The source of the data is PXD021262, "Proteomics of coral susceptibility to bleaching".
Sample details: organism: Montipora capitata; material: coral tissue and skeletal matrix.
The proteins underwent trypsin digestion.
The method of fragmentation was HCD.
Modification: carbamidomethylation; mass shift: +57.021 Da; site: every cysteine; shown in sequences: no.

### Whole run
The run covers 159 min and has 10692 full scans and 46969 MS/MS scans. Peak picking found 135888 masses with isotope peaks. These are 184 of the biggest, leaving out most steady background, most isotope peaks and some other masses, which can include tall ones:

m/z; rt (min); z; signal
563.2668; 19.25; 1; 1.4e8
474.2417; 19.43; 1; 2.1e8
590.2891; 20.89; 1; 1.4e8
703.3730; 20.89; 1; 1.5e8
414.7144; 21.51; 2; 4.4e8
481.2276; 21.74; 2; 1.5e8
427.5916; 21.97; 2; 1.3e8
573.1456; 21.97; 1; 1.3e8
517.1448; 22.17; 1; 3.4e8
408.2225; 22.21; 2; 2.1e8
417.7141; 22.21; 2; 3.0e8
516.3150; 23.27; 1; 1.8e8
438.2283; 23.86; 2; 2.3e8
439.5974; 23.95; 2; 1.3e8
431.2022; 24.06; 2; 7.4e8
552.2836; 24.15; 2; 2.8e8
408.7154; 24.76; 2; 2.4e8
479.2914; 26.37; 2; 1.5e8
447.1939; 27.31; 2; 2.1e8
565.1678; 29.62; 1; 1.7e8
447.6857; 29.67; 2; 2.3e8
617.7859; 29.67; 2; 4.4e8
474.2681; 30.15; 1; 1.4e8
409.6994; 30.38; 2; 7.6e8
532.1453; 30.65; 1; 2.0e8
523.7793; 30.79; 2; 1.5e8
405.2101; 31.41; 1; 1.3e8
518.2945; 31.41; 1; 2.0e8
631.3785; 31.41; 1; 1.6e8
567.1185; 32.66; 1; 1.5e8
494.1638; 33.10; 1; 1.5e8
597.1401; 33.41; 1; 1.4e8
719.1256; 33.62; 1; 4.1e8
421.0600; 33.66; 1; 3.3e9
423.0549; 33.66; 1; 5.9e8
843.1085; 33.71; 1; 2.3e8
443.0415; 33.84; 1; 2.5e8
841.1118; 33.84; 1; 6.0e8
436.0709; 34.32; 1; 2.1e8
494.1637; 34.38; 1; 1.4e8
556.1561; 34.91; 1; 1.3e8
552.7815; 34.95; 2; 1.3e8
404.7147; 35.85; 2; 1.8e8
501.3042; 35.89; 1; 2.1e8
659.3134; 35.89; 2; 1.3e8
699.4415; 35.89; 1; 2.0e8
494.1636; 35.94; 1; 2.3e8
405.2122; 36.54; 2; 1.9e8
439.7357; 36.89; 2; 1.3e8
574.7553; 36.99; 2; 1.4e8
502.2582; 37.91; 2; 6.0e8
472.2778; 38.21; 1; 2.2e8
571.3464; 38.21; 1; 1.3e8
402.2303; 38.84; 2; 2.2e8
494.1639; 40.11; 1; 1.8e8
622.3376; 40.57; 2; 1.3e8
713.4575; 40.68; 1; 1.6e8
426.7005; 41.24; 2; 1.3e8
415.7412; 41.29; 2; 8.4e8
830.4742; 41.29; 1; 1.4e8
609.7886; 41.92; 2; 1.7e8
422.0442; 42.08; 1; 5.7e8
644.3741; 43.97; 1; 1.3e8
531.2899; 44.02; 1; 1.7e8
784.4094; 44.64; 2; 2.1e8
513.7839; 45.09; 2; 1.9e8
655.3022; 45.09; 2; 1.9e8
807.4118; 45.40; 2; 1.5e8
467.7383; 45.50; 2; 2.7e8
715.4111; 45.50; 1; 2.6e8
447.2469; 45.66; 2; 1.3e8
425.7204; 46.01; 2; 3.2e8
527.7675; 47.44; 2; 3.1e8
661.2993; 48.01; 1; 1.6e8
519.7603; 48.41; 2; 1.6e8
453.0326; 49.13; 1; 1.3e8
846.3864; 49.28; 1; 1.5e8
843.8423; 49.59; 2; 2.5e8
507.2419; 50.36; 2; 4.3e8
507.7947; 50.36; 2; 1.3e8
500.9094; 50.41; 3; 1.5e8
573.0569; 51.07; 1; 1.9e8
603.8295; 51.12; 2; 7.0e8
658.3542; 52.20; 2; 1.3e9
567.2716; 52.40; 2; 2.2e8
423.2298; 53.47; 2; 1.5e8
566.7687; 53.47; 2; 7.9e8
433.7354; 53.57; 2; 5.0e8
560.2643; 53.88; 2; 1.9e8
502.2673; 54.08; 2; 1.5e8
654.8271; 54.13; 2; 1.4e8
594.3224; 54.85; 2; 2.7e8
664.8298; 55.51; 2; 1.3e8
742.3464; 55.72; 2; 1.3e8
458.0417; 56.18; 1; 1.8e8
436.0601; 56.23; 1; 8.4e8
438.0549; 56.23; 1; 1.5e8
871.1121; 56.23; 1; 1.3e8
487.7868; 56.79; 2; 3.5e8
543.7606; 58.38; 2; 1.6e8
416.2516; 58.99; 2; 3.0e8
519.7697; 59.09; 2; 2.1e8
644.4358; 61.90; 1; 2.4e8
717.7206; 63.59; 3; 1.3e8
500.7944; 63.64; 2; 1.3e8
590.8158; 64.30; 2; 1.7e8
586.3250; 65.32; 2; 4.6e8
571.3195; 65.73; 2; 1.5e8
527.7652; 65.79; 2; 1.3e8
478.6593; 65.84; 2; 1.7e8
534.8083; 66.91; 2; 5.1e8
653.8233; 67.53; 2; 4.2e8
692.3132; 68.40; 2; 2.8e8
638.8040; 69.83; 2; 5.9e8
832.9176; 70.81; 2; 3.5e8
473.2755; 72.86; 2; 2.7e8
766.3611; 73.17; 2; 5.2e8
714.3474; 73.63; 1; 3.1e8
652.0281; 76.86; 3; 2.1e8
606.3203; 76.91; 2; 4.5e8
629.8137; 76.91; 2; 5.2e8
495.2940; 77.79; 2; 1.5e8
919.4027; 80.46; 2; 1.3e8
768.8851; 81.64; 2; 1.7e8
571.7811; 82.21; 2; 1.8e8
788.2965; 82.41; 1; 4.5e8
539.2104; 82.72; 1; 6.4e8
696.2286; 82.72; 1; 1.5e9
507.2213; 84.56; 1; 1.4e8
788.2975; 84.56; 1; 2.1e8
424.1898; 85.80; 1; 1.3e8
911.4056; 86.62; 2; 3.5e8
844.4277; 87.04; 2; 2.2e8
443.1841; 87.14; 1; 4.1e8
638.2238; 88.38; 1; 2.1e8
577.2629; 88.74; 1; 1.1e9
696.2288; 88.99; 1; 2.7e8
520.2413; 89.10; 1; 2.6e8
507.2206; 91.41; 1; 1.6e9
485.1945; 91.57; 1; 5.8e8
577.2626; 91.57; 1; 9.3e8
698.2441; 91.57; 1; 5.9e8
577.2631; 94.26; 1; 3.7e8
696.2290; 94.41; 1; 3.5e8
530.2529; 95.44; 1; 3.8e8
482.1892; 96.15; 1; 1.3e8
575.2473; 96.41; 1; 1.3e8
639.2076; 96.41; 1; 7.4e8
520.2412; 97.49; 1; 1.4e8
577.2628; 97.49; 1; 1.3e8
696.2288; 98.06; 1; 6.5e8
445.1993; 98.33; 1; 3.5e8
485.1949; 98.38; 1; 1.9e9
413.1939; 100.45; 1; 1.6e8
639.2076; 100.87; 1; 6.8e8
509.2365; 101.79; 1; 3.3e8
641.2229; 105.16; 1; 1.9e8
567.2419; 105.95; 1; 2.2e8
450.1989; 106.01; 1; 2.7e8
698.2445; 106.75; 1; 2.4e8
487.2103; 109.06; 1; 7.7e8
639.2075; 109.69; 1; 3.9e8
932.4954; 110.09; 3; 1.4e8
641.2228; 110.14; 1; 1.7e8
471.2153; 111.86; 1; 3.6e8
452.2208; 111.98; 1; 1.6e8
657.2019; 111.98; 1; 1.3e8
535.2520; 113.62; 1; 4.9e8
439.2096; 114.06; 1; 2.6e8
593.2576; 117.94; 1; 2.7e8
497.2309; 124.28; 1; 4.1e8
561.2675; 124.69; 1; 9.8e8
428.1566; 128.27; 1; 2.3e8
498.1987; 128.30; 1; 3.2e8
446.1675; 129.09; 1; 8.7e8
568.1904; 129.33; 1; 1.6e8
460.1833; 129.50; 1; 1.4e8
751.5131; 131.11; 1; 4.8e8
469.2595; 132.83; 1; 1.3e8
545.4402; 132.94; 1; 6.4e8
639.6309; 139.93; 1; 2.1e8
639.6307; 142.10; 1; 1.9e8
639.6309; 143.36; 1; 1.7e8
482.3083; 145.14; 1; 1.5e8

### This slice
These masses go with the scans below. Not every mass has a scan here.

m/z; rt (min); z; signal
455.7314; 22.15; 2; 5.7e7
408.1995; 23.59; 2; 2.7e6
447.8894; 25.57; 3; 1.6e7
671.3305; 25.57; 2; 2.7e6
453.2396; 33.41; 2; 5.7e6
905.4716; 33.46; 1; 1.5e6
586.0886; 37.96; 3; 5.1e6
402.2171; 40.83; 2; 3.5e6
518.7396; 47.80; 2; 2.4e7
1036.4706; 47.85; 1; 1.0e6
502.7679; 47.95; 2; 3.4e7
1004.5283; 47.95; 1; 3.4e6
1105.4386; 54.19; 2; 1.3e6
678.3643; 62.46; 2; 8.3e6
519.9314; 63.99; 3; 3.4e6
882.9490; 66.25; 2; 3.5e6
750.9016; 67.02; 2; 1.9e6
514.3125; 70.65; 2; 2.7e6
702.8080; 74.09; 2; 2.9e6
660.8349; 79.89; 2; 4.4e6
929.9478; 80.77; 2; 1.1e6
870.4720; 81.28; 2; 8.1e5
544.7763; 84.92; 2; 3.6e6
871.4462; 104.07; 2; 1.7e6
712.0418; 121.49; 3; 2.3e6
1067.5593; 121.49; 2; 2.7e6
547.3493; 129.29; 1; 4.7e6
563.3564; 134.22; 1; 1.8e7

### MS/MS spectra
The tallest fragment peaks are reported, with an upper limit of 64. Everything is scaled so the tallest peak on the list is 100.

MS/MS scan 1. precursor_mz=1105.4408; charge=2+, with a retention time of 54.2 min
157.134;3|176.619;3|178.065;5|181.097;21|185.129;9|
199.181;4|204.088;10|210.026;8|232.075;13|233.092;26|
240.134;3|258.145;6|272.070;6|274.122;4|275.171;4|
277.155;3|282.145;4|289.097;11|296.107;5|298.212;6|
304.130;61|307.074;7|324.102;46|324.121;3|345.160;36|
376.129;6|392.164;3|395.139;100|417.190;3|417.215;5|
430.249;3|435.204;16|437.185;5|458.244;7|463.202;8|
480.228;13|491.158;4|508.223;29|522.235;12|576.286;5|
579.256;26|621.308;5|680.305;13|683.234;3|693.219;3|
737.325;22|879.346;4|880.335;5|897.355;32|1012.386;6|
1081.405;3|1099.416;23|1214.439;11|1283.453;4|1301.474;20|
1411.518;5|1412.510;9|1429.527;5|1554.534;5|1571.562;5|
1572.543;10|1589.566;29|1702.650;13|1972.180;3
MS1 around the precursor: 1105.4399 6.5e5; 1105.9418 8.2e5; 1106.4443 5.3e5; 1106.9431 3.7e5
Top candidate: YCALICQSDSDCGTGSCQK
Conf.: very high
Peaks accounted for: 157.13 -> int AL-CO | 185.13 -> int AL | 232.08 -> int CA | 258.15 -> y2-NH3 | 274.12 -> int IC | 275.17 -> y2 | 289.10 -> int CQ | 296.11 -> a2 | 298.21 -> int ALI | 324.10 -> b2 | 345.16 -> int CAL | 376.13 -> int CQS | 395.14 -> b3 | 417.19 -> y3-H2O | 435.20 -> y3 | 458.24 -> int CALI | 480.23 -> a4 | 491.16 -> int CQSD | 508.22 -> b4 | 522.24 -> y4 | 579.26 -> y5 | 621.31 -> b5 | 680.31 -> y6 | 737.33 -> y7 | 879.35 -> y8-H2O | 880.34 -> y8-NH3 | 897.36 -> y8 | 1012.39 -> y9 | 1081.41 -> y10-H2O | 1099.42 -> y10 | 1214.44 -> y11 | 1283.45 -> y12-H2O | 1301.47 -> y12 | 1411.52 -> y13-H2O | 1412.51 -> y13-NH3 | 1429.53 -> y13 | 1571.56 -> y14-H2O | 1572.54 -> y14-NH3 | 1589.57 -> y14 | 1702.65 -> y15

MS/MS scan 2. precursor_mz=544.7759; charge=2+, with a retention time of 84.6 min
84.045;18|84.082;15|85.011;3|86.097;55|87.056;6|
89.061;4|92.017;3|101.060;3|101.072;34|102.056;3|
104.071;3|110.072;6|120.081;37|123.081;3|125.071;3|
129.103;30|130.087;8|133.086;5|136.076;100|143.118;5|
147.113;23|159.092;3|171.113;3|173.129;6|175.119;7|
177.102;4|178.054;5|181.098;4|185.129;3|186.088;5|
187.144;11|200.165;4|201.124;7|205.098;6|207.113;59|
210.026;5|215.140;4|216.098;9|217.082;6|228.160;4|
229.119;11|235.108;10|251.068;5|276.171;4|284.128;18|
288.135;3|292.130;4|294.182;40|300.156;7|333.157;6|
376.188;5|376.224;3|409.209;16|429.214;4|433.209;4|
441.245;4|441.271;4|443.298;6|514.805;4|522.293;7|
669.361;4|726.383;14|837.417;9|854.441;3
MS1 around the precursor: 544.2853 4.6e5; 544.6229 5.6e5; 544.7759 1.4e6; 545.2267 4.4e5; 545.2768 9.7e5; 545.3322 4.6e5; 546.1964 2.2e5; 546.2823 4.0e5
Top candidate: AYQGFLDFK
Conf.: very high
Peaks accounted for: 84.05 -> immonium Q-NH3 | 84.08 -> immonium K-NH3 | 86.10 -> immonium L/I | 101.07 -> immonium Q | 120.08 -> immonium F | 129.10 -> y1-H2O | 130.09 -> y1-NH3 | 136.08 -> immonium Y | 147.11 -> y1 | 177.10 -> int GF-CO | 186.09 -> int QG | 201.12 -> int LD-CO | 205.10 -> int GF | 207.11 -> a2 | 229.12 -> int LD | 235.11 -> b2 | 276.17 -> y2-H2O | 292.13 -> int YQ | 294.18 -> y2 | 333.16 -> int QGF | 376.19 -> int FLD | 409.21 -> y3 | 433.21 -> int GFLD | 522.29 -> y4 | 669.36 -> y5 | 726.38 -> y6 | 837.42 -> y7-NH3 | 854.44 -> y7

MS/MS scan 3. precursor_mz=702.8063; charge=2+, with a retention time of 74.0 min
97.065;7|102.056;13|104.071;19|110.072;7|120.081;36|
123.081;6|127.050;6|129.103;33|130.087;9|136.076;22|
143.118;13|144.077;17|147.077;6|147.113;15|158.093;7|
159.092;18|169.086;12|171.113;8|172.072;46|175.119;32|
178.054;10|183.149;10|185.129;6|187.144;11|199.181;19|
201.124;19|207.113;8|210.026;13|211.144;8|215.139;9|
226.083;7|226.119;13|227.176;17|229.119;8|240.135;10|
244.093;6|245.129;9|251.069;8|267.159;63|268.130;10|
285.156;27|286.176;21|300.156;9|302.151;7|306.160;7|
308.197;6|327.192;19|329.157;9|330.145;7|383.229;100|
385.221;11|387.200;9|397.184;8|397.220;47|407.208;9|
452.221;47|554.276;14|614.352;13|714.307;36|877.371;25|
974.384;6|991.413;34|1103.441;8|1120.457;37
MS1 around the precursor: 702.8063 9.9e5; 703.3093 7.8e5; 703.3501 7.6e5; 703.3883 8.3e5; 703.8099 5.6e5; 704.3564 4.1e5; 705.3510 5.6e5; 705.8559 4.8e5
Top candidate: NGLENYCFTMR
Conf.: very high
Peaks accounted for: 102.06 -> immonium E | 120.08 -> immonium F | 136.08 -> immonium Y | 144.08 -> a2 | 158.09 -> y1-NH3 | 172.07 -> b2 | 175.12 -> y1 | 268.13 -> b3-NH3 | 285.16 -> b3 | 300.16 -> int GLE | 306.16 -> y2 | 407.21 -> y3 | 554.28 -> y4 | 714.31 -> y5 | 877.37 -> y6 | 974.38 -> y7-NH3 | 991.41 -> y7 | 1120.46 -> y8

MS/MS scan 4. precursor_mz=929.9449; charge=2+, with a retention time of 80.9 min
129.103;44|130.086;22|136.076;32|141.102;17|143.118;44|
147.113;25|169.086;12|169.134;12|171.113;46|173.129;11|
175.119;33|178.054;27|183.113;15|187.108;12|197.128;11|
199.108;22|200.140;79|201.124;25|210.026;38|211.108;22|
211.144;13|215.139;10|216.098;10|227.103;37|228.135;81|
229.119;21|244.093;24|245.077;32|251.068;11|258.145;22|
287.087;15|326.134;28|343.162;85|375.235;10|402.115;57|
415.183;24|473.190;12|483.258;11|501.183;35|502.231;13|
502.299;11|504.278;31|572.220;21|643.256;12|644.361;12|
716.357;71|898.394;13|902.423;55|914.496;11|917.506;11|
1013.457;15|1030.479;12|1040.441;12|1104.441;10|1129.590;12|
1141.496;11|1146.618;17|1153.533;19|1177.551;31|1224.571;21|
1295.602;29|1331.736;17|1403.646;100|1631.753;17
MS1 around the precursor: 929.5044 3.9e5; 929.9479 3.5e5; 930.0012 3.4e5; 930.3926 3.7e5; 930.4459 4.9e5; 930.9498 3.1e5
Top candidate: NLDLPEFQGEPDEISR
Conf.: very high
Peaks accounted for: 173.13 -> int IS-CO | 175.12 -> y1 | 183.11 -> int IS-H2O | 199.11 -> int PE-CO | 200.14 -> a2 | 201.12 -> int IS | 211.11 -> b2-NH3 | 211.14 -> int LP | 227.10 -> int PE | 228.14 -> b2 | 229.12 -> int LD | 245.08 -> int DE | 326.13 -> b3-NH3 | 343.16 -> b3 | 375.24 -> y3 | 502.23 -> int PEFQ | 504.28 -> y4 | 716.36 -> y6 | 902.42 -> y8 | 1013.46 -> y9-NH3 | 1030.48 -> y9 | 1177.55 -> y10 | 1403.65 -> y12 | 1631.75 -> y14

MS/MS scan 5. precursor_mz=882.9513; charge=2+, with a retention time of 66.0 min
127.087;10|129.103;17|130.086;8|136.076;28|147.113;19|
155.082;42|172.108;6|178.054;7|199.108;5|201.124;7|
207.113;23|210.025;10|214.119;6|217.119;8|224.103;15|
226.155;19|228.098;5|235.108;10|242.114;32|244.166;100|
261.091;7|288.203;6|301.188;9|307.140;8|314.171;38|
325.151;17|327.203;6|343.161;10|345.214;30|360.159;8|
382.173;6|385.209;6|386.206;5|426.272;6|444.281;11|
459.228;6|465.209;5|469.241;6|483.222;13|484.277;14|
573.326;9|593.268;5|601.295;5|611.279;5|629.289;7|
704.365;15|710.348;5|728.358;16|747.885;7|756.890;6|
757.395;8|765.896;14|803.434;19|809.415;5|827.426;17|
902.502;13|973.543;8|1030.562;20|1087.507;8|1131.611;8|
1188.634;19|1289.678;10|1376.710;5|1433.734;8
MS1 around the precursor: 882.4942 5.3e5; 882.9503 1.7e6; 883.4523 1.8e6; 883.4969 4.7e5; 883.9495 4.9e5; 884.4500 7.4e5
Top candidate: YAPGSTGTGAVVMEVTPK
Conf.: very high
Peaks accounted for: 127.09 -> int PG-CO | 129.10 -> y1-H2O | 130.09 -> y1-NH3 | 136.08 -> immonium Y | 147.11 -> y1 | 155.08 -> int PG | 199.11 -> int TP | 201.12 -> int VT | 207.11 -> a2 | 224.10 -> int PGS-H2O | 226.16 -> y2-H2O | 235.11 -> b2 | 242.11 -> int PGS | 244.17 -> y2 | 261.09 -> int ME | 327.20 -> y3-H2O | 343.16 -> int PGST | 345.21 -> y3 | 360.16 -> int VME | 426.27 -> y4-H2O | 444.28 -> y4 | 459.23 -> int VVME | 573.33 -> y5 | 704.37 -> y6 | 756.89 -> y16-H2O++ | 757.40 -> y16-H2O++ M+1 | 765.90 -> y16++ | 803.43 -> y7 | 902.50 -> y8 | 973.54 -> y9 | 1030.56 -> y10 | 1131.61 -> y11 | 1188.63 -> y12 | 1289.68 -> y13 | 1376.71 -> y14 | 1433.73 -> y15

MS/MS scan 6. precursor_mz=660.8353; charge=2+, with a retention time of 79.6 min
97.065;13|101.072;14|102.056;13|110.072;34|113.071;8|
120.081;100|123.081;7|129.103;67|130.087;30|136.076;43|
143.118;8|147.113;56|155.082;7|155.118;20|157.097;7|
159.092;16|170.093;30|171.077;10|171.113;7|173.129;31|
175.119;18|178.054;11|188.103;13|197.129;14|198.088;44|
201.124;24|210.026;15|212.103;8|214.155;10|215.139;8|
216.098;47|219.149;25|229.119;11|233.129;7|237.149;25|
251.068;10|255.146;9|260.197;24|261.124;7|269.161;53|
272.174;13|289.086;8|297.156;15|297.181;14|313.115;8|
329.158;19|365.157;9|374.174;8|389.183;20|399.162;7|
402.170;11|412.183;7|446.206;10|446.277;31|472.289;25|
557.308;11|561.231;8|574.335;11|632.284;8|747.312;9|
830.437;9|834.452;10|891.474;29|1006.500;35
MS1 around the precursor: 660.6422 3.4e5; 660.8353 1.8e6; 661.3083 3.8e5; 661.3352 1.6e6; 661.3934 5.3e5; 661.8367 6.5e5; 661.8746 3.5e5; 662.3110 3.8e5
Top candidate: GGTVDGPYQWLK
Conf.: very high
Peaks accounted for: 101.07 -> immonium Q | 129.10 -> y1-H2O | 130.09 -> y1-NH3 | 136.08 -> immonium Y | 147.11 -> y1 | 159.09 -> immonium W | 188.10 -> a3 | 198.09 -> b3-H2O | 216.10 -> b3 | 260.20 -> y2 | 297.16 -> b4-H2O | 389.18 -> int PYQ | 412.18 -> b5-H2O | 446.21 -> int GPYQ | 446.28 -> y3 | 557.31 -> y4-NH3 | 574.34 -> y4 | 834.45 -> y6 | 891.47 -> y7 | 1006.50 -> y8

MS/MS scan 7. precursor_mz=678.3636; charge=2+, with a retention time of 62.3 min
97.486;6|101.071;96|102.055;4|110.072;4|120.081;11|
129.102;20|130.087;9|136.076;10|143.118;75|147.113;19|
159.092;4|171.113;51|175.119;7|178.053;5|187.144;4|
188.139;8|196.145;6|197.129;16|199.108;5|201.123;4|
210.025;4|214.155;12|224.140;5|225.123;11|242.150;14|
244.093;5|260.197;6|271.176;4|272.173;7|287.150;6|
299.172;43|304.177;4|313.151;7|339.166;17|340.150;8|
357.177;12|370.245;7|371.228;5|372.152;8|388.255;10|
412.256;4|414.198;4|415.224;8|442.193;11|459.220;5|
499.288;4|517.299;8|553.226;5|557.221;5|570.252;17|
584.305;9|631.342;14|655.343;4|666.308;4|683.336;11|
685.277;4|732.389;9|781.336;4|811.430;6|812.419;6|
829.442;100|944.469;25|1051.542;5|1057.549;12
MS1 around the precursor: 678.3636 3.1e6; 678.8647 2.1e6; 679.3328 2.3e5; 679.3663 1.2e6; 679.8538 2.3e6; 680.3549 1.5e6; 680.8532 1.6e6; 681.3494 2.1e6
Top candidate: GLQLDPTNEQLK
Conf.: very high
Peaks accounted for: 101.07 -> immonium Q | 102.06 -> immonium E | 129.10 -> y1-H2O | 130.09 -> y1-NH3 | 143.12 -> a2 | 147.11 -> y1 | 171.11 -> b2 | 199.11 -> int PT | 214.16 -> int LQ-CO | 242.15 -> int LQ | 244.09 -> int NE | 260.20 -> y2 | 271.18 -> a3 | 299.17 -> b3 | 313.15 -> int PTN | 357.18 -> int QLD | 370.25 -> y3-H2O | 371.23 -> y3-NH3 | 372.15 -> int NEQ | 388.26 -> y3 | 412.26 -> b4 | 415.22 -> y7++ | 442.19 -> int PTNE | 499.29 -> y4-H2O | 517.30 -> y4 | 570.25 -> int PTNEQ | 584.31 -> y10-H2O++ | 631.34 -> y5 | 683.34 -> int PTNEQL | 732.39 -> y6 | 811.43 -> y7-H2O | 812.42 -> y7-NH3 | 829.44 -> y7 | 944.47 -> y8 | 1057.55 -> y9

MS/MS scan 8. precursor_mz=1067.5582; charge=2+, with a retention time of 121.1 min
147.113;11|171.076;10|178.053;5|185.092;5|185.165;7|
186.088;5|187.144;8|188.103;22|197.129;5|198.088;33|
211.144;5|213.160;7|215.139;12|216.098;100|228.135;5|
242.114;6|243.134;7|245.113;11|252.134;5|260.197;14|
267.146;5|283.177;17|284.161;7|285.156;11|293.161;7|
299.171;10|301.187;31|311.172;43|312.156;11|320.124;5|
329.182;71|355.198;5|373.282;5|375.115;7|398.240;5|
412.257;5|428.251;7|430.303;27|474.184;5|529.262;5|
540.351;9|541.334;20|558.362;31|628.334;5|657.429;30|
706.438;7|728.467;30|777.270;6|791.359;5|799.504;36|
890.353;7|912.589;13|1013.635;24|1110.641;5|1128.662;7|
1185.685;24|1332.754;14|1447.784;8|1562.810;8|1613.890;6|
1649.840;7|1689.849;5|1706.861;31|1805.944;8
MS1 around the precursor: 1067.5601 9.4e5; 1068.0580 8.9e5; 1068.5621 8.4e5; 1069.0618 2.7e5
Top candidate: NTLVGSDDFGDTLAAVQGLLK
Conf.: very high
Peaks accounted for: 147.11 -> y1 | 185.17 -> int LV-CO | 186.09 -> int QG | 187.14 -> int TL-CO | 188.10 -> a2 | 197.13 -> int TL-H2O | 198.09 -> b2-H2O | 213.16 -> int LV | 215.14 -> int TL | 216.10 -> b2 | 228.14 -> int VQ | 260.20 -> y2 | 285.16 -> int VQG | 299.17 -> int AVQ | 301.19 -> a3 | 311.17 -> b3-H2O | 312.16 -> b3-NH3 | 320.12 -> int DFG | 329.18 -> b3 | 373.28 -> y3 | 375.12 -> int GSDD | 398.24 -> int VQGL | 412.26 -> int QGLL | 428.25 -> b4 | 430.30 -> y4 | 541.33 -> y5-NH3 | 558.36 -> y5 | 657.43 -> y6 | 728.47 -> y7 | 799.50 -> y8 | 912.59 -> y9 | 1013.64 -> y10 | 1128.66 -> y11 | 1185.69 -> y12 | 1332.75 -> y13 | 1447.78 -> y14 | 1562.81 -> y15 | 1649.84 -> y16 | 1689.85 -> y17-NH3 | 1706.86 -> y17 | 1805.94 -> y18

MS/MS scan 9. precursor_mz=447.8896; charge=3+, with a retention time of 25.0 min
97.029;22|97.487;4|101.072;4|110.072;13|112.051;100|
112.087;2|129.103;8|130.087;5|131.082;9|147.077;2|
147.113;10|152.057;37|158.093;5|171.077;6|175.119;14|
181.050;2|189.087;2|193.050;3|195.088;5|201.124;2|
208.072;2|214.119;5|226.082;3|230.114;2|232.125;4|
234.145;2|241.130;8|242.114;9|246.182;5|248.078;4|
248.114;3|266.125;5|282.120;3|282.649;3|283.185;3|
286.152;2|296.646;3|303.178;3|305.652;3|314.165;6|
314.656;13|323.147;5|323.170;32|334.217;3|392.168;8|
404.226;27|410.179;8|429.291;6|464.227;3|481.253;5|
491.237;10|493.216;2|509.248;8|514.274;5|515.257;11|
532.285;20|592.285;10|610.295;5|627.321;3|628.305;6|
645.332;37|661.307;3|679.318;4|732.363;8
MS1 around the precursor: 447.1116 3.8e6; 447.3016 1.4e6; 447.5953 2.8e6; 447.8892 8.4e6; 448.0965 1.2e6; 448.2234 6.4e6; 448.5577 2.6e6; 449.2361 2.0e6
Top candidate: AGHGSVTSP(ox)QTQR
Conf.: high
Peaks accounted for: 101.07 -> a2 | 110.07 -> immonium H | 112.09 -> immonium R-NH3 | 158.09 -> y1-NH3 | 171.08 -> int TS-H2O | 175.12 -> y1 | 189.09 -> int TS | 195.09 -> int GH | 201.12 -> int VT | 214.12 -> int P(ox)Q-CO | 230.11 -> int QT | 242.11 -> int P(ox)Q | 248.11 -> b3-H2O | 266.13 -> b3 | 282.12 -> int HGS | 286.15 -> y2-NH3 | 296.65 -> b7-H2O++ | 303.18 -> y2 | 305.65 -> b7++ | 314.17 -> y5-H2O++ | 314.66 -> y5-NH3++ | 323.15 -> b4 | 323.17 -> y5++ | 392.17 -> b5-H2O | 404.23 -> y3 | 410.18 -> b5 | 481.25 -> a6 | 491.24 -> b6-H2O | 509.25 -> b6 | 514.27 -> y4-H2O | 515.26 -> y4-NH3 | 532.29 -> y4 | 592.29 -> b7-H2O | 610.30 -> b7 | 627.32 -> y5-H2O | 628.31 -> y5-NH3 | 645.33 -> y5 | 679.32 -> b8-H2O | 732.36 -> y6

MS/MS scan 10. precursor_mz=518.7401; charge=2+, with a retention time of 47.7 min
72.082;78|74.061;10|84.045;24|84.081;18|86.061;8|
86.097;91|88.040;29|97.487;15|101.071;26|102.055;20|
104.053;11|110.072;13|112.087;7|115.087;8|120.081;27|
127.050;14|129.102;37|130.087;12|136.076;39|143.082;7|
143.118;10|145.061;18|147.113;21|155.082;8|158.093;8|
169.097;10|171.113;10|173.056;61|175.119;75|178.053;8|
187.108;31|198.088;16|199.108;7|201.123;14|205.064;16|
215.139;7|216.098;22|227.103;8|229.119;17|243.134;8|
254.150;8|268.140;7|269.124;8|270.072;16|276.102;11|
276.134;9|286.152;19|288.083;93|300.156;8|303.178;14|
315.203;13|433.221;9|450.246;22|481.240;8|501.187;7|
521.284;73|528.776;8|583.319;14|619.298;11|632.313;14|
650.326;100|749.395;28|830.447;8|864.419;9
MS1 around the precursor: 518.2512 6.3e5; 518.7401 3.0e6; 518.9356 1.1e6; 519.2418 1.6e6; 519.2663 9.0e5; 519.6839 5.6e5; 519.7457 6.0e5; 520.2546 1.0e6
Top candidate: DGDVEAFQR
Conf.: very high
Peaks accounted for: 72.08 -> immonium V | 84.05 -> immonium E-H2O | 88.04 -> a1 | 101.07 -> immonium Q | 102.06 -> immonium E | 112.09 -> immonium R-NH3 | 120.08 -> immonium F | 145.06 -> a2 | 158.09 -> y1-NH3 | 173.06 -> b2 | 175.12 -> y1 | 201.12 -> int VE-CO | 229.12 -> int VE | 270.07 -> b3-H2O | 276.13 -> int FQ | 286.15 -> y2-NH3 | 288.08 -> b3 | 300.16 -> int VEA | 303.18 -> y2 | 433.22 -> y3-NH3 | 450.25 -> y3 | 521.28 -> y4 | 632.31 -> y5-H2O | 650.33 -> y5 | 749.40 -> y6 | 864.42 -> y7

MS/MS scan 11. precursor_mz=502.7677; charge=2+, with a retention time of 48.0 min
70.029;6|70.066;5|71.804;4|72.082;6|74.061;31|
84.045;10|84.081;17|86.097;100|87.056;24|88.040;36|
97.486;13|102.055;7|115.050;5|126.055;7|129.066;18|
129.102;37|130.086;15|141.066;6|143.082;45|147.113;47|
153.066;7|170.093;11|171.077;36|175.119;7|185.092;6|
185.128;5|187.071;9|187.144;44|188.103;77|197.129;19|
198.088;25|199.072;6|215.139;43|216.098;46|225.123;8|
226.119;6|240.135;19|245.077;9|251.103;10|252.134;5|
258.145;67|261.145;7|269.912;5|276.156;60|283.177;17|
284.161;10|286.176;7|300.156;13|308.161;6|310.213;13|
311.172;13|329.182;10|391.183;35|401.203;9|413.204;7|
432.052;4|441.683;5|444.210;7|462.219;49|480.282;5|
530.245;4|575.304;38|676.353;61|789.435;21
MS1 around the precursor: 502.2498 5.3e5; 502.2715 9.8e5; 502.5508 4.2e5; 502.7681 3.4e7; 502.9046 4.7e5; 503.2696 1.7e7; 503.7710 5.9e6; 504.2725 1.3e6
Top candidate: NTLTLADEK
Conf.: very high
Peaks accounted for: 74.06 -> immonium T | 84.05 -> immonium E-H2O | 84.08 -> immonium K-NH3 | 86.10 -> immonium L/I | 87.06 -> a1 | 88.04 -> immonium D | 102.06 -> immonium E | 129.10 -> y1-H2O | 130.09 -> y1-NH3 | 147.11 -> y1 | 185.13 -> int LA | 187.07 -> int AD | 187.14 -> int TL-CO | 188.10 -> a2 | 197.13 -> int TL-H2O | 198.09 -> b2-H2O | 199.07 -> b2-NH3 | 215.14 -> int TL | 216.10 -> b2 | 245.08 -> int DE | 258.15 -> y2-H2O | 276.16 -> y2 | 286.18 -> int TLA | 300.16 -> int LAD | 311.17 -> b3-H2O | 329.18 -> b3 | 391.18 -> y3 | 401.20 -> int TLAD | 413.20 -> b4-NH3 | 444.21 -> y4-H2O | 462.22 -> y4 | 575.30 -> y5 | 676.35 -> y6 | 789.44 -> y7

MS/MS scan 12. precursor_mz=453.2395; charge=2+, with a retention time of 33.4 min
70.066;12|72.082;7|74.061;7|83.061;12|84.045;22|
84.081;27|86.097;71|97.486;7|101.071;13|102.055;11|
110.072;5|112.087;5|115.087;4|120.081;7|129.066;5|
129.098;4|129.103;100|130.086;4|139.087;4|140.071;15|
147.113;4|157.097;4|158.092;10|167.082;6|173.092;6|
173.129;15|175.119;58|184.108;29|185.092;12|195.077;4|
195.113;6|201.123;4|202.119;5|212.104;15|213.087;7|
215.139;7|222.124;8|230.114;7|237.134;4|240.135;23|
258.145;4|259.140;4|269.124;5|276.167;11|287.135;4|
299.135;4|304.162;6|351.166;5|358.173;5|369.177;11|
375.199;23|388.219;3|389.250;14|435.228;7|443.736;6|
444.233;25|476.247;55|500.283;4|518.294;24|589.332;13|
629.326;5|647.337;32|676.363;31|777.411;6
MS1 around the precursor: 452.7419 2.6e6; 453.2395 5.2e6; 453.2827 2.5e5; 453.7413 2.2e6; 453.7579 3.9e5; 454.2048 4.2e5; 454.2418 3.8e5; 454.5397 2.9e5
Top candidate: EKEELTR at M+1
Conf.: high
Peaks accounted for: 74.06 -> immonium T | 84.05 -> immonium E-H2O | 84.08 -> immonium K-NH3 | 86.10 -> immonium L/I | 102.06 -> a1 | 112.09 -> immonium R-NH3 | 158.09 -> y1-NH3 | 175.12 -> y1 | 240.14 -> b2-H2O | 258.15 -> b2 | 259.14 -> y2-NH3 | 276.17 -> y2 | 369.18 -> b3-H2O | 388.22 -> y6++ | 389.25 -> y3 | 443.74 -> parent-H2O++ | 444.23 -> parent-H2O++ M+1 | 500.28 -> y4-H2O | 518.29 -> y4 | 647.34 -> y5

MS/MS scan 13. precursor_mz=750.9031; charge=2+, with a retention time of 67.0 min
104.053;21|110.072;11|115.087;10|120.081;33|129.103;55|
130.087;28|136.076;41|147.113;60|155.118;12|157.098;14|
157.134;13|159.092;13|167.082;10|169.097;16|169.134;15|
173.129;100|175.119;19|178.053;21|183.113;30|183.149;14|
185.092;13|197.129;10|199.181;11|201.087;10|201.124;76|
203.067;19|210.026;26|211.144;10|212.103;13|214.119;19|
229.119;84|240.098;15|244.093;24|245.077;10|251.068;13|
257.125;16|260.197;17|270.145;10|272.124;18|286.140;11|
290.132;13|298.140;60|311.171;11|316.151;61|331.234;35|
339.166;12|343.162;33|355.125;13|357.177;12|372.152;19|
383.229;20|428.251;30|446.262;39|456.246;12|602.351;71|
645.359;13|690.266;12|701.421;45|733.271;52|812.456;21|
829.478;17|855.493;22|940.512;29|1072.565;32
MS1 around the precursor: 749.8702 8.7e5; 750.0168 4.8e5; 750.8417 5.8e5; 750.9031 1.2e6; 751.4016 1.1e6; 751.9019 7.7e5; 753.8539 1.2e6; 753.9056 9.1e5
Top candidate: LDSLDQQVGVDAIK
Conf.: very high
Peaks accounted for: 129.10 -> y1-H2O | 130.09 -> y1-NH3 | 147.11 -> y1 | 157.10 -> int VG | 201.12 -> a2 | 203.07 -> int DS | 229.12 -> b2 | 244.09 -> int DQ | 257.13 -> int QQ | 260.20 -> y2 | 272.12 -> int GVD | 286.14 -> int VDA | 298.14 -> b3-H2O | 316.15 -> b3 | 331.23 -> y3 | 343.16 -> int GVDA | 357.18 -> int LDQ | 372.15 -> int DQQ | 428.25 -> y4-H2O | 446.26 -> y4 | 602.35 -> y6 | 701.42 -> y7 | 812.46 -> y8-NH3 | 829.48 -> y8 | 940.51 -> y9-NH3 | 1072.57 -> y10

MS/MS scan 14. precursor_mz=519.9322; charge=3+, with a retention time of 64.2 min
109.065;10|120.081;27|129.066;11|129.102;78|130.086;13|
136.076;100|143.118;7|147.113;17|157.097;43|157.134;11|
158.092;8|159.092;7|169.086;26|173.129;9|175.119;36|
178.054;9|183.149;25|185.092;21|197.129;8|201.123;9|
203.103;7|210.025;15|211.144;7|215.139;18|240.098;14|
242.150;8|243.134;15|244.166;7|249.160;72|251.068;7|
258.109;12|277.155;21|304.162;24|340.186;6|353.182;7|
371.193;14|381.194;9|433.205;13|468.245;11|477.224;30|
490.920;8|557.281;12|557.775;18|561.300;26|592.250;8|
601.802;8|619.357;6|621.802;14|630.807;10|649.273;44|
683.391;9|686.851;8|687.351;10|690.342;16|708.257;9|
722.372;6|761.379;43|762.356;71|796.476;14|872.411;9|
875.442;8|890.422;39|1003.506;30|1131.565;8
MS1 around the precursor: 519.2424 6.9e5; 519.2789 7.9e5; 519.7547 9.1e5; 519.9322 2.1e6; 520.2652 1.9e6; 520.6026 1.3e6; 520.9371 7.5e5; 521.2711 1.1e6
Top candidate: SPLEQLEAEKEER
Conf.: very high
Peaks accounted for: 157.10 -> a2 | 158.09 -> y1-NH3 | 175.12 -> y1 | 185.09 -> b2 | 304.16 -> y2 | 340.19 -> int PLE | 353.18 -> int LEQ-H2O | 371.19 -> int LEQ | 381.19 -> y6++ | 433.21 -> y3 | 468.25 -> int PLEQ | 490.92 -> y12+++ | 557.28 -> y9-H2O++ | 557.78 -> y9-NH3++ | 561.30 -> y4 | 621.80 -> y10-H2O++ | 630.81 -> y10++ | 687.35 -> y11++ | 690.34 -> y5 | 761.38 -> y6 | 872.41 -> y7-H2O | 890.42 -> y7 | 1003.51 -> y8 | 1131.57 -> y9

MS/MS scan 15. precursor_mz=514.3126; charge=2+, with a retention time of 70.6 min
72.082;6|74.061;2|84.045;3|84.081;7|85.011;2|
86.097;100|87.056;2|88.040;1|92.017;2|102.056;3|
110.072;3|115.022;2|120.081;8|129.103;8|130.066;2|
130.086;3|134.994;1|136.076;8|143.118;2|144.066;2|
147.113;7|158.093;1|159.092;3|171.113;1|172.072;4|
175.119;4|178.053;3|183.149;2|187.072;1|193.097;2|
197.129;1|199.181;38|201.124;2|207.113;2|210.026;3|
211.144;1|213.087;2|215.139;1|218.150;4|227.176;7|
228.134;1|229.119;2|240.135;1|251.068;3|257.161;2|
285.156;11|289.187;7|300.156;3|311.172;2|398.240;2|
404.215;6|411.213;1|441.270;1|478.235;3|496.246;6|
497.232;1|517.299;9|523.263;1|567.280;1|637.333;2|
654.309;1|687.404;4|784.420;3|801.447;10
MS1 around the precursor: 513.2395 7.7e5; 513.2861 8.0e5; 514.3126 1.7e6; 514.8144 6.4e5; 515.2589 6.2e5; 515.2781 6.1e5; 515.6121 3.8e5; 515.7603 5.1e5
Top candidate: LINGILDAAK
Conf.: very high
Peaks accounted for: 84.08 -> immonium K-NH3 | 86.10 -> immonium L/I | 87.06 -> immonium N | 88.04 -> immonium D | 129.10 -> y1-H2O | 130.09 -> y1-NH3 | 143.12 -> int GI-CO | 147.11 -> y1 | 171.11 -> int GI | 172.07 -> int NG | 187.07 -> int DA | 199.18 -> a2 | 201.12 -> y2-NH3 | 218.15 -> y2 | 227.18 -> b2 | 228.13 -> int IN | 229.12 -> int LD | 285.16 -> int ING | 289.19 -> y3 | 300.16 -> int LDA | 398.24 -> b4 | 404.22 -> y4 | 517.30 -> y5 | 687.40 -> y7 | 784.42 -> y8-NH3 | 801.45 -> y8

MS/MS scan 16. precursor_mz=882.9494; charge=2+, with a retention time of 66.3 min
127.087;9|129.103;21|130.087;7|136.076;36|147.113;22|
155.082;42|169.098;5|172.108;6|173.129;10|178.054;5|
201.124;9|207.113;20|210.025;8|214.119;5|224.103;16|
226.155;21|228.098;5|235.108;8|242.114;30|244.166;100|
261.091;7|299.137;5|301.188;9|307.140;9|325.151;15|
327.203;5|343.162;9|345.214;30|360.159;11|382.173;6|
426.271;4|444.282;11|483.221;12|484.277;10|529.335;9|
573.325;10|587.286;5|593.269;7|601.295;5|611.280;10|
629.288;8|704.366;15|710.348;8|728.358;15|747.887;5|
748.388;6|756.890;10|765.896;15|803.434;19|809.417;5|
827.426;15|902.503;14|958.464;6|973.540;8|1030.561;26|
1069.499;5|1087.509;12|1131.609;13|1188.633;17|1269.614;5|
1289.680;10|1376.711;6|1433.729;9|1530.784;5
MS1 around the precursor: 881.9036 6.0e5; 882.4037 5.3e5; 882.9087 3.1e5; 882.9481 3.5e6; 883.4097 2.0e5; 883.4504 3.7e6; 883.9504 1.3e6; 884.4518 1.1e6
Same precursor as scan 5 and at about the same time. The peaks in common include scan 5's y9, y10, y11, y12, y13, y14, y15 and y16++.
Top candidate: YAPGSTGTGAVVMEVTPK
Conf.: very high
Peaks accounted for: 127.09 -> int PG-CO | 129.10 -> y1-H2O | 130.09 -> y1-NH3 | 136.08 -> immonium Y | 147.11 -> y1 | 155.08 -> int PG | 169.10 -> int AP | 173.13 -> int VT-CO | 201.12 -> int VT | 207.11 -> a2 | 224.10 -> int PGS-H2O | 226.16 -> y2-H2O | 235.11 -> b2 | 242.11 -> int PGS | 244.17 -> y2 | 261.09 -> int ME | 327.20 -> y3-H2O | 343.16 -> int PGST | 345.21 -> y3 | 360.16 -> int VME | 426.27 -> y4-H2O | 444.28 -> y4 | 573.33 -> y5 | 704.37 -> y6 | 756.89 -> y16-H2O++ | 765.90 -> y16++ | 803.43 -> y7 | 902.50 -> y8 | 973.54 -> y9 | 1030.56 -> y10 | 1131.61 -> y11 | 1188.63 -> y12 | 1289.68 -> y13 | 1376.71 -> y14 | 1433.73 -> y15 | 1530.78 -> y16

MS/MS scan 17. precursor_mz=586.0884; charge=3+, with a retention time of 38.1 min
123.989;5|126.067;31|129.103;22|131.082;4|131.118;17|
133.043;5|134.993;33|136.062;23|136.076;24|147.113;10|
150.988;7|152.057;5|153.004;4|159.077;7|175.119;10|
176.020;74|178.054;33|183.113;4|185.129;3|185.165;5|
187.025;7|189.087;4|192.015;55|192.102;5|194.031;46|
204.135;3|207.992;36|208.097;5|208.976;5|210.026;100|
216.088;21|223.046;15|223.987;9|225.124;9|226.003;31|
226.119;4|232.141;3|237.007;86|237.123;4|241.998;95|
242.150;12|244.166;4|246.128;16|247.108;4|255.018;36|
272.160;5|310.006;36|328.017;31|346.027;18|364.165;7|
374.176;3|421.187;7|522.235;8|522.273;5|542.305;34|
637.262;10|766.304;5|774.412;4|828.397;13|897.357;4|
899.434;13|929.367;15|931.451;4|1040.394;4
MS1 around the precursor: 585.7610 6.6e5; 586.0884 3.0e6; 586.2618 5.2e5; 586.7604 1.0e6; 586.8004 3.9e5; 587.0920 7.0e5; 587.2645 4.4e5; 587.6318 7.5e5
Top candidate: unknown

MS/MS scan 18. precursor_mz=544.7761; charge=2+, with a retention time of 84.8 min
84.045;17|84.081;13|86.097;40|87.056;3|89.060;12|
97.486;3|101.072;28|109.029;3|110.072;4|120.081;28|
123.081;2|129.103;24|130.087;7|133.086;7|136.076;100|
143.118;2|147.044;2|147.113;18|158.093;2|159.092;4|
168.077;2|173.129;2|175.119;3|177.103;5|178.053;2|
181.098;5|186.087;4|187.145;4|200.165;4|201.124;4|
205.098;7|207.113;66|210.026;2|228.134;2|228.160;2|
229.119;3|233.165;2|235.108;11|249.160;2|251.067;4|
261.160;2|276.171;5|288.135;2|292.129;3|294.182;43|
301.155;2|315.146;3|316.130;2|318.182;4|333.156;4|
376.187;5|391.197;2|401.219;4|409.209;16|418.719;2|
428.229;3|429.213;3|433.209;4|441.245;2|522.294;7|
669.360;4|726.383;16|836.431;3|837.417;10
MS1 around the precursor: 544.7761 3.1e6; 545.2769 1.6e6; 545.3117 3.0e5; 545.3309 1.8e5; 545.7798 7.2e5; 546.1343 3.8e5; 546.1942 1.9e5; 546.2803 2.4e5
Same precursor as scan 2 and at about the same time. Shared peaks include scan 2's b2, y1, y2, y3, y4, y5 and y6.
Top candidate: AYQGFLDFK
Conf.: very high
Peaks accounted for: 84.05 -> immonium Q-NH3 | 84.08 -> immonium K-NH3 | 86.10 -> immonium L/I | 101.07 -> immonium Q | 120.08 -> immonium F | 129.10 -> y1-H2O | 130.09 -> y1-NH3 | 136.08 -> immonium Y | 147.11 -> y1 | 158.09 -> int QG-CO | 177.10 -> int GF-CO | 186.09 -> int QG | 201.12 -> int LD-CO | 205.10 -> int GF | 207.11 -> a2 | 229.12 -> int LD | 233.17 -> int FL-CO | 235.11 -> b2 | 261.16 -> int FL | 276.17 -> y2-H2O | 292.13 -> int YQ | 294.18 -> y2 | 318.18 -> int GFL | 333.16 -> int QGF | 376.19 -> int FLD | 391.20 -> y3-H2O | 409.21 -> y3 | 418.72 -> y7-H2O++ | 433.21 -> int GFLD | 522.29 -> y4 | 669.36 -> y5 | 726.38 -> y6 | 836.43 -> y7-H2O | 837.42 -> y7-NH3

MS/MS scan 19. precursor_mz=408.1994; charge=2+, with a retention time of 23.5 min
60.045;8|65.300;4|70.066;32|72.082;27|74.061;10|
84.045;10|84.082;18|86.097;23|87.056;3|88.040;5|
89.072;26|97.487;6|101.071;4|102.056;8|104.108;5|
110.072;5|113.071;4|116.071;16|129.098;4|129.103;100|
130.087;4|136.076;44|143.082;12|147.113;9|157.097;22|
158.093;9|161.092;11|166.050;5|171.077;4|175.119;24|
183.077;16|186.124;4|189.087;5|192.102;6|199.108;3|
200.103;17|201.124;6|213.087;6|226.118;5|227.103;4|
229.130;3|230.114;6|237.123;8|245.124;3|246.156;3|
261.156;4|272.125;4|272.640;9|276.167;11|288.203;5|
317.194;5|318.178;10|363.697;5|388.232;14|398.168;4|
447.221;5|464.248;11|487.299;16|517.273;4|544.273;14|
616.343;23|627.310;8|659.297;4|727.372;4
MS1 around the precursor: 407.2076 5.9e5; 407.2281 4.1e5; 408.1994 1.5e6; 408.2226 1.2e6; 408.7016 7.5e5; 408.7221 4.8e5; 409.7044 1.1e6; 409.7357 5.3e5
Top candidate: GVDPEGNK
Conf.: high
Peaks accounted for: 70.07 -> immonium P | 72.08 -> immonium V | 84.05 -> immonium E-H2O | 84.08 -> immonium K-NH3 | 87.06 -> immonium N | 88.04 -> immonium D | 102.06 -> immonium E | 129.10 -> a2 | 130.09 -> y1-NH3 | 147.11 -> y1 | 157.10 -> b2 | 261.16 -> y2 | 272.13 -> b3 | 272.64 -> y5++ | 318.18 -> y3 | 398.17 -> int PEGN | 447.22 -> y4 | 544.27 -> y5 | 659.30 -> y6

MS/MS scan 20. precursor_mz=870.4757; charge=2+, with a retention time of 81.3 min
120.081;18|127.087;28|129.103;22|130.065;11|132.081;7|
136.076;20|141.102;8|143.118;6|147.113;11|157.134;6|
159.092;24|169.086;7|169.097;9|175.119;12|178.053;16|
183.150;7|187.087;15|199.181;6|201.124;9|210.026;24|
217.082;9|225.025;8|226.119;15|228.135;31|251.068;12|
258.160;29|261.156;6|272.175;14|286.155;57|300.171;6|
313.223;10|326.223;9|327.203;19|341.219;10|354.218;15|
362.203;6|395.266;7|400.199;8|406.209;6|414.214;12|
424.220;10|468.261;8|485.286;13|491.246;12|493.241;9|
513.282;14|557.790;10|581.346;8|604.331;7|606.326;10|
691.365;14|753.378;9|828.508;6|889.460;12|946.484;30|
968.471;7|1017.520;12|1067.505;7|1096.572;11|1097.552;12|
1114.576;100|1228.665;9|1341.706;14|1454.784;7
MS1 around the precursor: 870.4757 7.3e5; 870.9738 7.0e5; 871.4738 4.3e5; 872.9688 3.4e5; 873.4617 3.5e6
Top candidate: VWIGGLPAGPTSIETNK
Conf.: very high
Peaks accounted for: 129.10 -> y1-H2O | 141.10 -> int PA-CO | 147.11 -> y1 | 159.09 -> immonium W | 169.10 -> int PA | 201.12 -> int SI | 226.12 -> int PAG | 228.14 -> int IGG | 258.16 -> a2 | 261.16 -> y2 | 272.18 -> int WI-CO | 286.16 -> b2 | 300.17 -> int WI | 341.22 -> int IGGL | 362.20 -> y3 | 414.21 -> int WIGG | 424.22 -> int PAGPT | 485.29 -> a5 | 491.25 -> y4 | 513.28 -> b5 | 557.79 -> y11++ | 604.33 -> y5 | 691.37 -> y6 | 889.46 -> y8 | 946.48 -> y9 | 1017.52 -> y10 | 1096.57 -> y11-H2O | 1097.55 -> y11-NH3 | 1114.58 -> y11 | 1341.71 -> y14 | 1454.78 -> y15

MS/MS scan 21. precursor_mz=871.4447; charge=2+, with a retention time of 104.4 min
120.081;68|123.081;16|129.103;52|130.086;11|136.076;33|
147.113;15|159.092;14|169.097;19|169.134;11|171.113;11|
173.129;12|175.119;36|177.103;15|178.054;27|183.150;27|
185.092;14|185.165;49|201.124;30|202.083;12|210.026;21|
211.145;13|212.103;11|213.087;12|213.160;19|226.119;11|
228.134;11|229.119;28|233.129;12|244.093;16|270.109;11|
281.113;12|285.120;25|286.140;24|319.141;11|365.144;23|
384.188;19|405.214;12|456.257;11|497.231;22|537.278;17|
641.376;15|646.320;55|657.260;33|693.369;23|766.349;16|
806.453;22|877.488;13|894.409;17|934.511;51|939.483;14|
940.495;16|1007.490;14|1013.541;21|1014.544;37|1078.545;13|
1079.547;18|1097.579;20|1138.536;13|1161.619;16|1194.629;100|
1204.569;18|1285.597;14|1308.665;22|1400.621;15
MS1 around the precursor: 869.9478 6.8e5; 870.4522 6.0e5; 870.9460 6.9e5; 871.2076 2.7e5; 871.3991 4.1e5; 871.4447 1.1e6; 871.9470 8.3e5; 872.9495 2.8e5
Top candidate: VIKDFMIQGGDFTNR at M+1
Conf.: very high
Peaks accounted for: 120.08 -> immonium F | 175.12 -> y1 | 185.17 -> a2 | 213.16 -> b2 | 537.28 -> y4 | 766.35 -> y7 | 894.41 -> y8 | 1007.49 -> y9 | 1014.54 -> b9-H2O | 1138.54 -> y10 | 1285.60 -> y11 | 1400.62 -> y12

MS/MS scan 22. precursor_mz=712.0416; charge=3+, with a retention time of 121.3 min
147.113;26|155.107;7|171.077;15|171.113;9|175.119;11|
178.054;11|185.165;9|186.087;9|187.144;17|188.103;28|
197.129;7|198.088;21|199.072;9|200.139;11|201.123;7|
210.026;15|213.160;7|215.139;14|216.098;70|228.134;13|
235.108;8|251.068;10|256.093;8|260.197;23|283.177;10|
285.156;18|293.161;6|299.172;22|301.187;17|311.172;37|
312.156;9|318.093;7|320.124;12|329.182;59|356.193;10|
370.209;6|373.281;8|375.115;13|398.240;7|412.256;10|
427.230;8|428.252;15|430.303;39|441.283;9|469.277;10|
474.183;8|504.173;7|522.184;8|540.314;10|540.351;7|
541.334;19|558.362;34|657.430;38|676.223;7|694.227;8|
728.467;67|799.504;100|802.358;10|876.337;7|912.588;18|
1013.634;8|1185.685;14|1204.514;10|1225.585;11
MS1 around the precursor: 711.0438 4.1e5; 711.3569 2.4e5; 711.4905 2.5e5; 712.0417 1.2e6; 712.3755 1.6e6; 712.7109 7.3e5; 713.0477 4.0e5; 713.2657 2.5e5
The same neutral mass as scan 8, in a different charge state and at about the same time. Shared peaks include scan 8's y4, y5, y6, y7, y8, y9, y10 and y12.
Top candidate: NTLVGSDDFGDTLAAVQGLLK
Conf.: very high
Peaks accounted for: 147.11 -> y1 | 171.11 -> int AV | 185.17 -> int LV-CO | 186.09 -> int QG | 187.14 -> y3++ | 188.10 -> a2 | 197.13 -> int TL-H2O | 198.09 -> b2-H2O | 199.07 -> b2-NH3 | 200.14 -> int VQ-CO | 213.16 -> int LV | 215.14 -> int TL | 216.10 -> b2 | 228.13 -> int VQ | 260.20 -> y2 | 285.16 -> int VQG | 299.17 -> int AVQ | 301.19 -> a3 | 311.17 -> b3-H2O | 312.16 -> b3-NH3 | 318.09 -> int SDD | 320.12 -> int DFG | 329.18 -> b3 | 356.19 -> int AVQG | 370.21 -> int AAVQ | 373.28 -> y3 | 375.12 -> int GSDD | 398.24 -> int VQGL | 412.26 -> int QGLL | 428.25 -> b4 | 430.30 -> y4 | 541.33 -> y5-NH3 | 558.36 -> y5 | 657.43 -> y6 | 728.47 -> y7 | 799.50 -> y8 | 802.36 -> b8 | 912.59 -> y9 | 1013.63 -> y10 | 1185.69 -> y12 | 1204.51 -> b12-H2O

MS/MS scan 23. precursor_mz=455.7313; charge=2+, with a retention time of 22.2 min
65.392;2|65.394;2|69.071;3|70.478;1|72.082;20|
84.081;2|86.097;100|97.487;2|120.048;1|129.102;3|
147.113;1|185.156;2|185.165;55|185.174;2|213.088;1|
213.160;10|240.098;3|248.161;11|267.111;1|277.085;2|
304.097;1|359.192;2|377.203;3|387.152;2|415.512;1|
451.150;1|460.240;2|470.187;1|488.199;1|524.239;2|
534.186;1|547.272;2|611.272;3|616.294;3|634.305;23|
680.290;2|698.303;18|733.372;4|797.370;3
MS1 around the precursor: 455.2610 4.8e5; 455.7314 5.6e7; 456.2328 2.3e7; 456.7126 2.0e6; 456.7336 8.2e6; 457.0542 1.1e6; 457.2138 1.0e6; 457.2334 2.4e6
Top candidate: no reliable match

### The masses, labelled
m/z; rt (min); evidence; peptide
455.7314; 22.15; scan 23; unknown
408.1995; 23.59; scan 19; GVDPEGNK
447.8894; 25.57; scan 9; AGHGSVTSP(ox)QTQR
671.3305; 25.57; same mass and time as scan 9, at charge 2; AGHGSVTSP(ox)QTQR
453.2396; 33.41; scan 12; EKEELTR at M+1
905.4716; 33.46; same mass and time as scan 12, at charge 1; EKEELTR at M+1
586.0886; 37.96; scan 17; unknown
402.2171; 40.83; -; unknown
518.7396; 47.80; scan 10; DGDVEAFQR
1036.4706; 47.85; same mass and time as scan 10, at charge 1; DGDVEAFQR
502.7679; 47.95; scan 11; NTLTLADEK
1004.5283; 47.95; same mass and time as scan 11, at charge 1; NTLTLADEK
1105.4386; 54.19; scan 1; YCALICQSDSDCGTGSCQK
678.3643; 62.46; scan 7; GLQLDPTNEQLK
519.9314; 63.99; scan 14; SPLEQLEAEKEER
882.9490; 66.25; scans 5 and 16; YAPGSTGTGAVVMEVTPK
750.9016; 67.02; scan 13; LDSLDQQVGVDAIK
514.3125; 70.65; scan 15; LINGILDAAK
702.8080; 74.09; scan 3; NGLENYCFTMR
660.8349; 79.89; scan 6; GGTVDGPYQWLK
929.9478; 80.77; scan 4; NLDLPEFQGEPDEISR
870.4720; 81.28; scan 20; VWIGGLPAGPTSIETNK
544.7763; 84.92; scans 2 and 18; AYQGFLDFK
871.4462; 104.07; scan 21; VIKDFMIQGGDFTNR at M+1
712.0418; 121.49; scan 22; NTLVGSDDFGDTLAAVQGLLK
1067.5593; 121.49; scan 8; NTLVGSDDFGDTLAAVQGLLK
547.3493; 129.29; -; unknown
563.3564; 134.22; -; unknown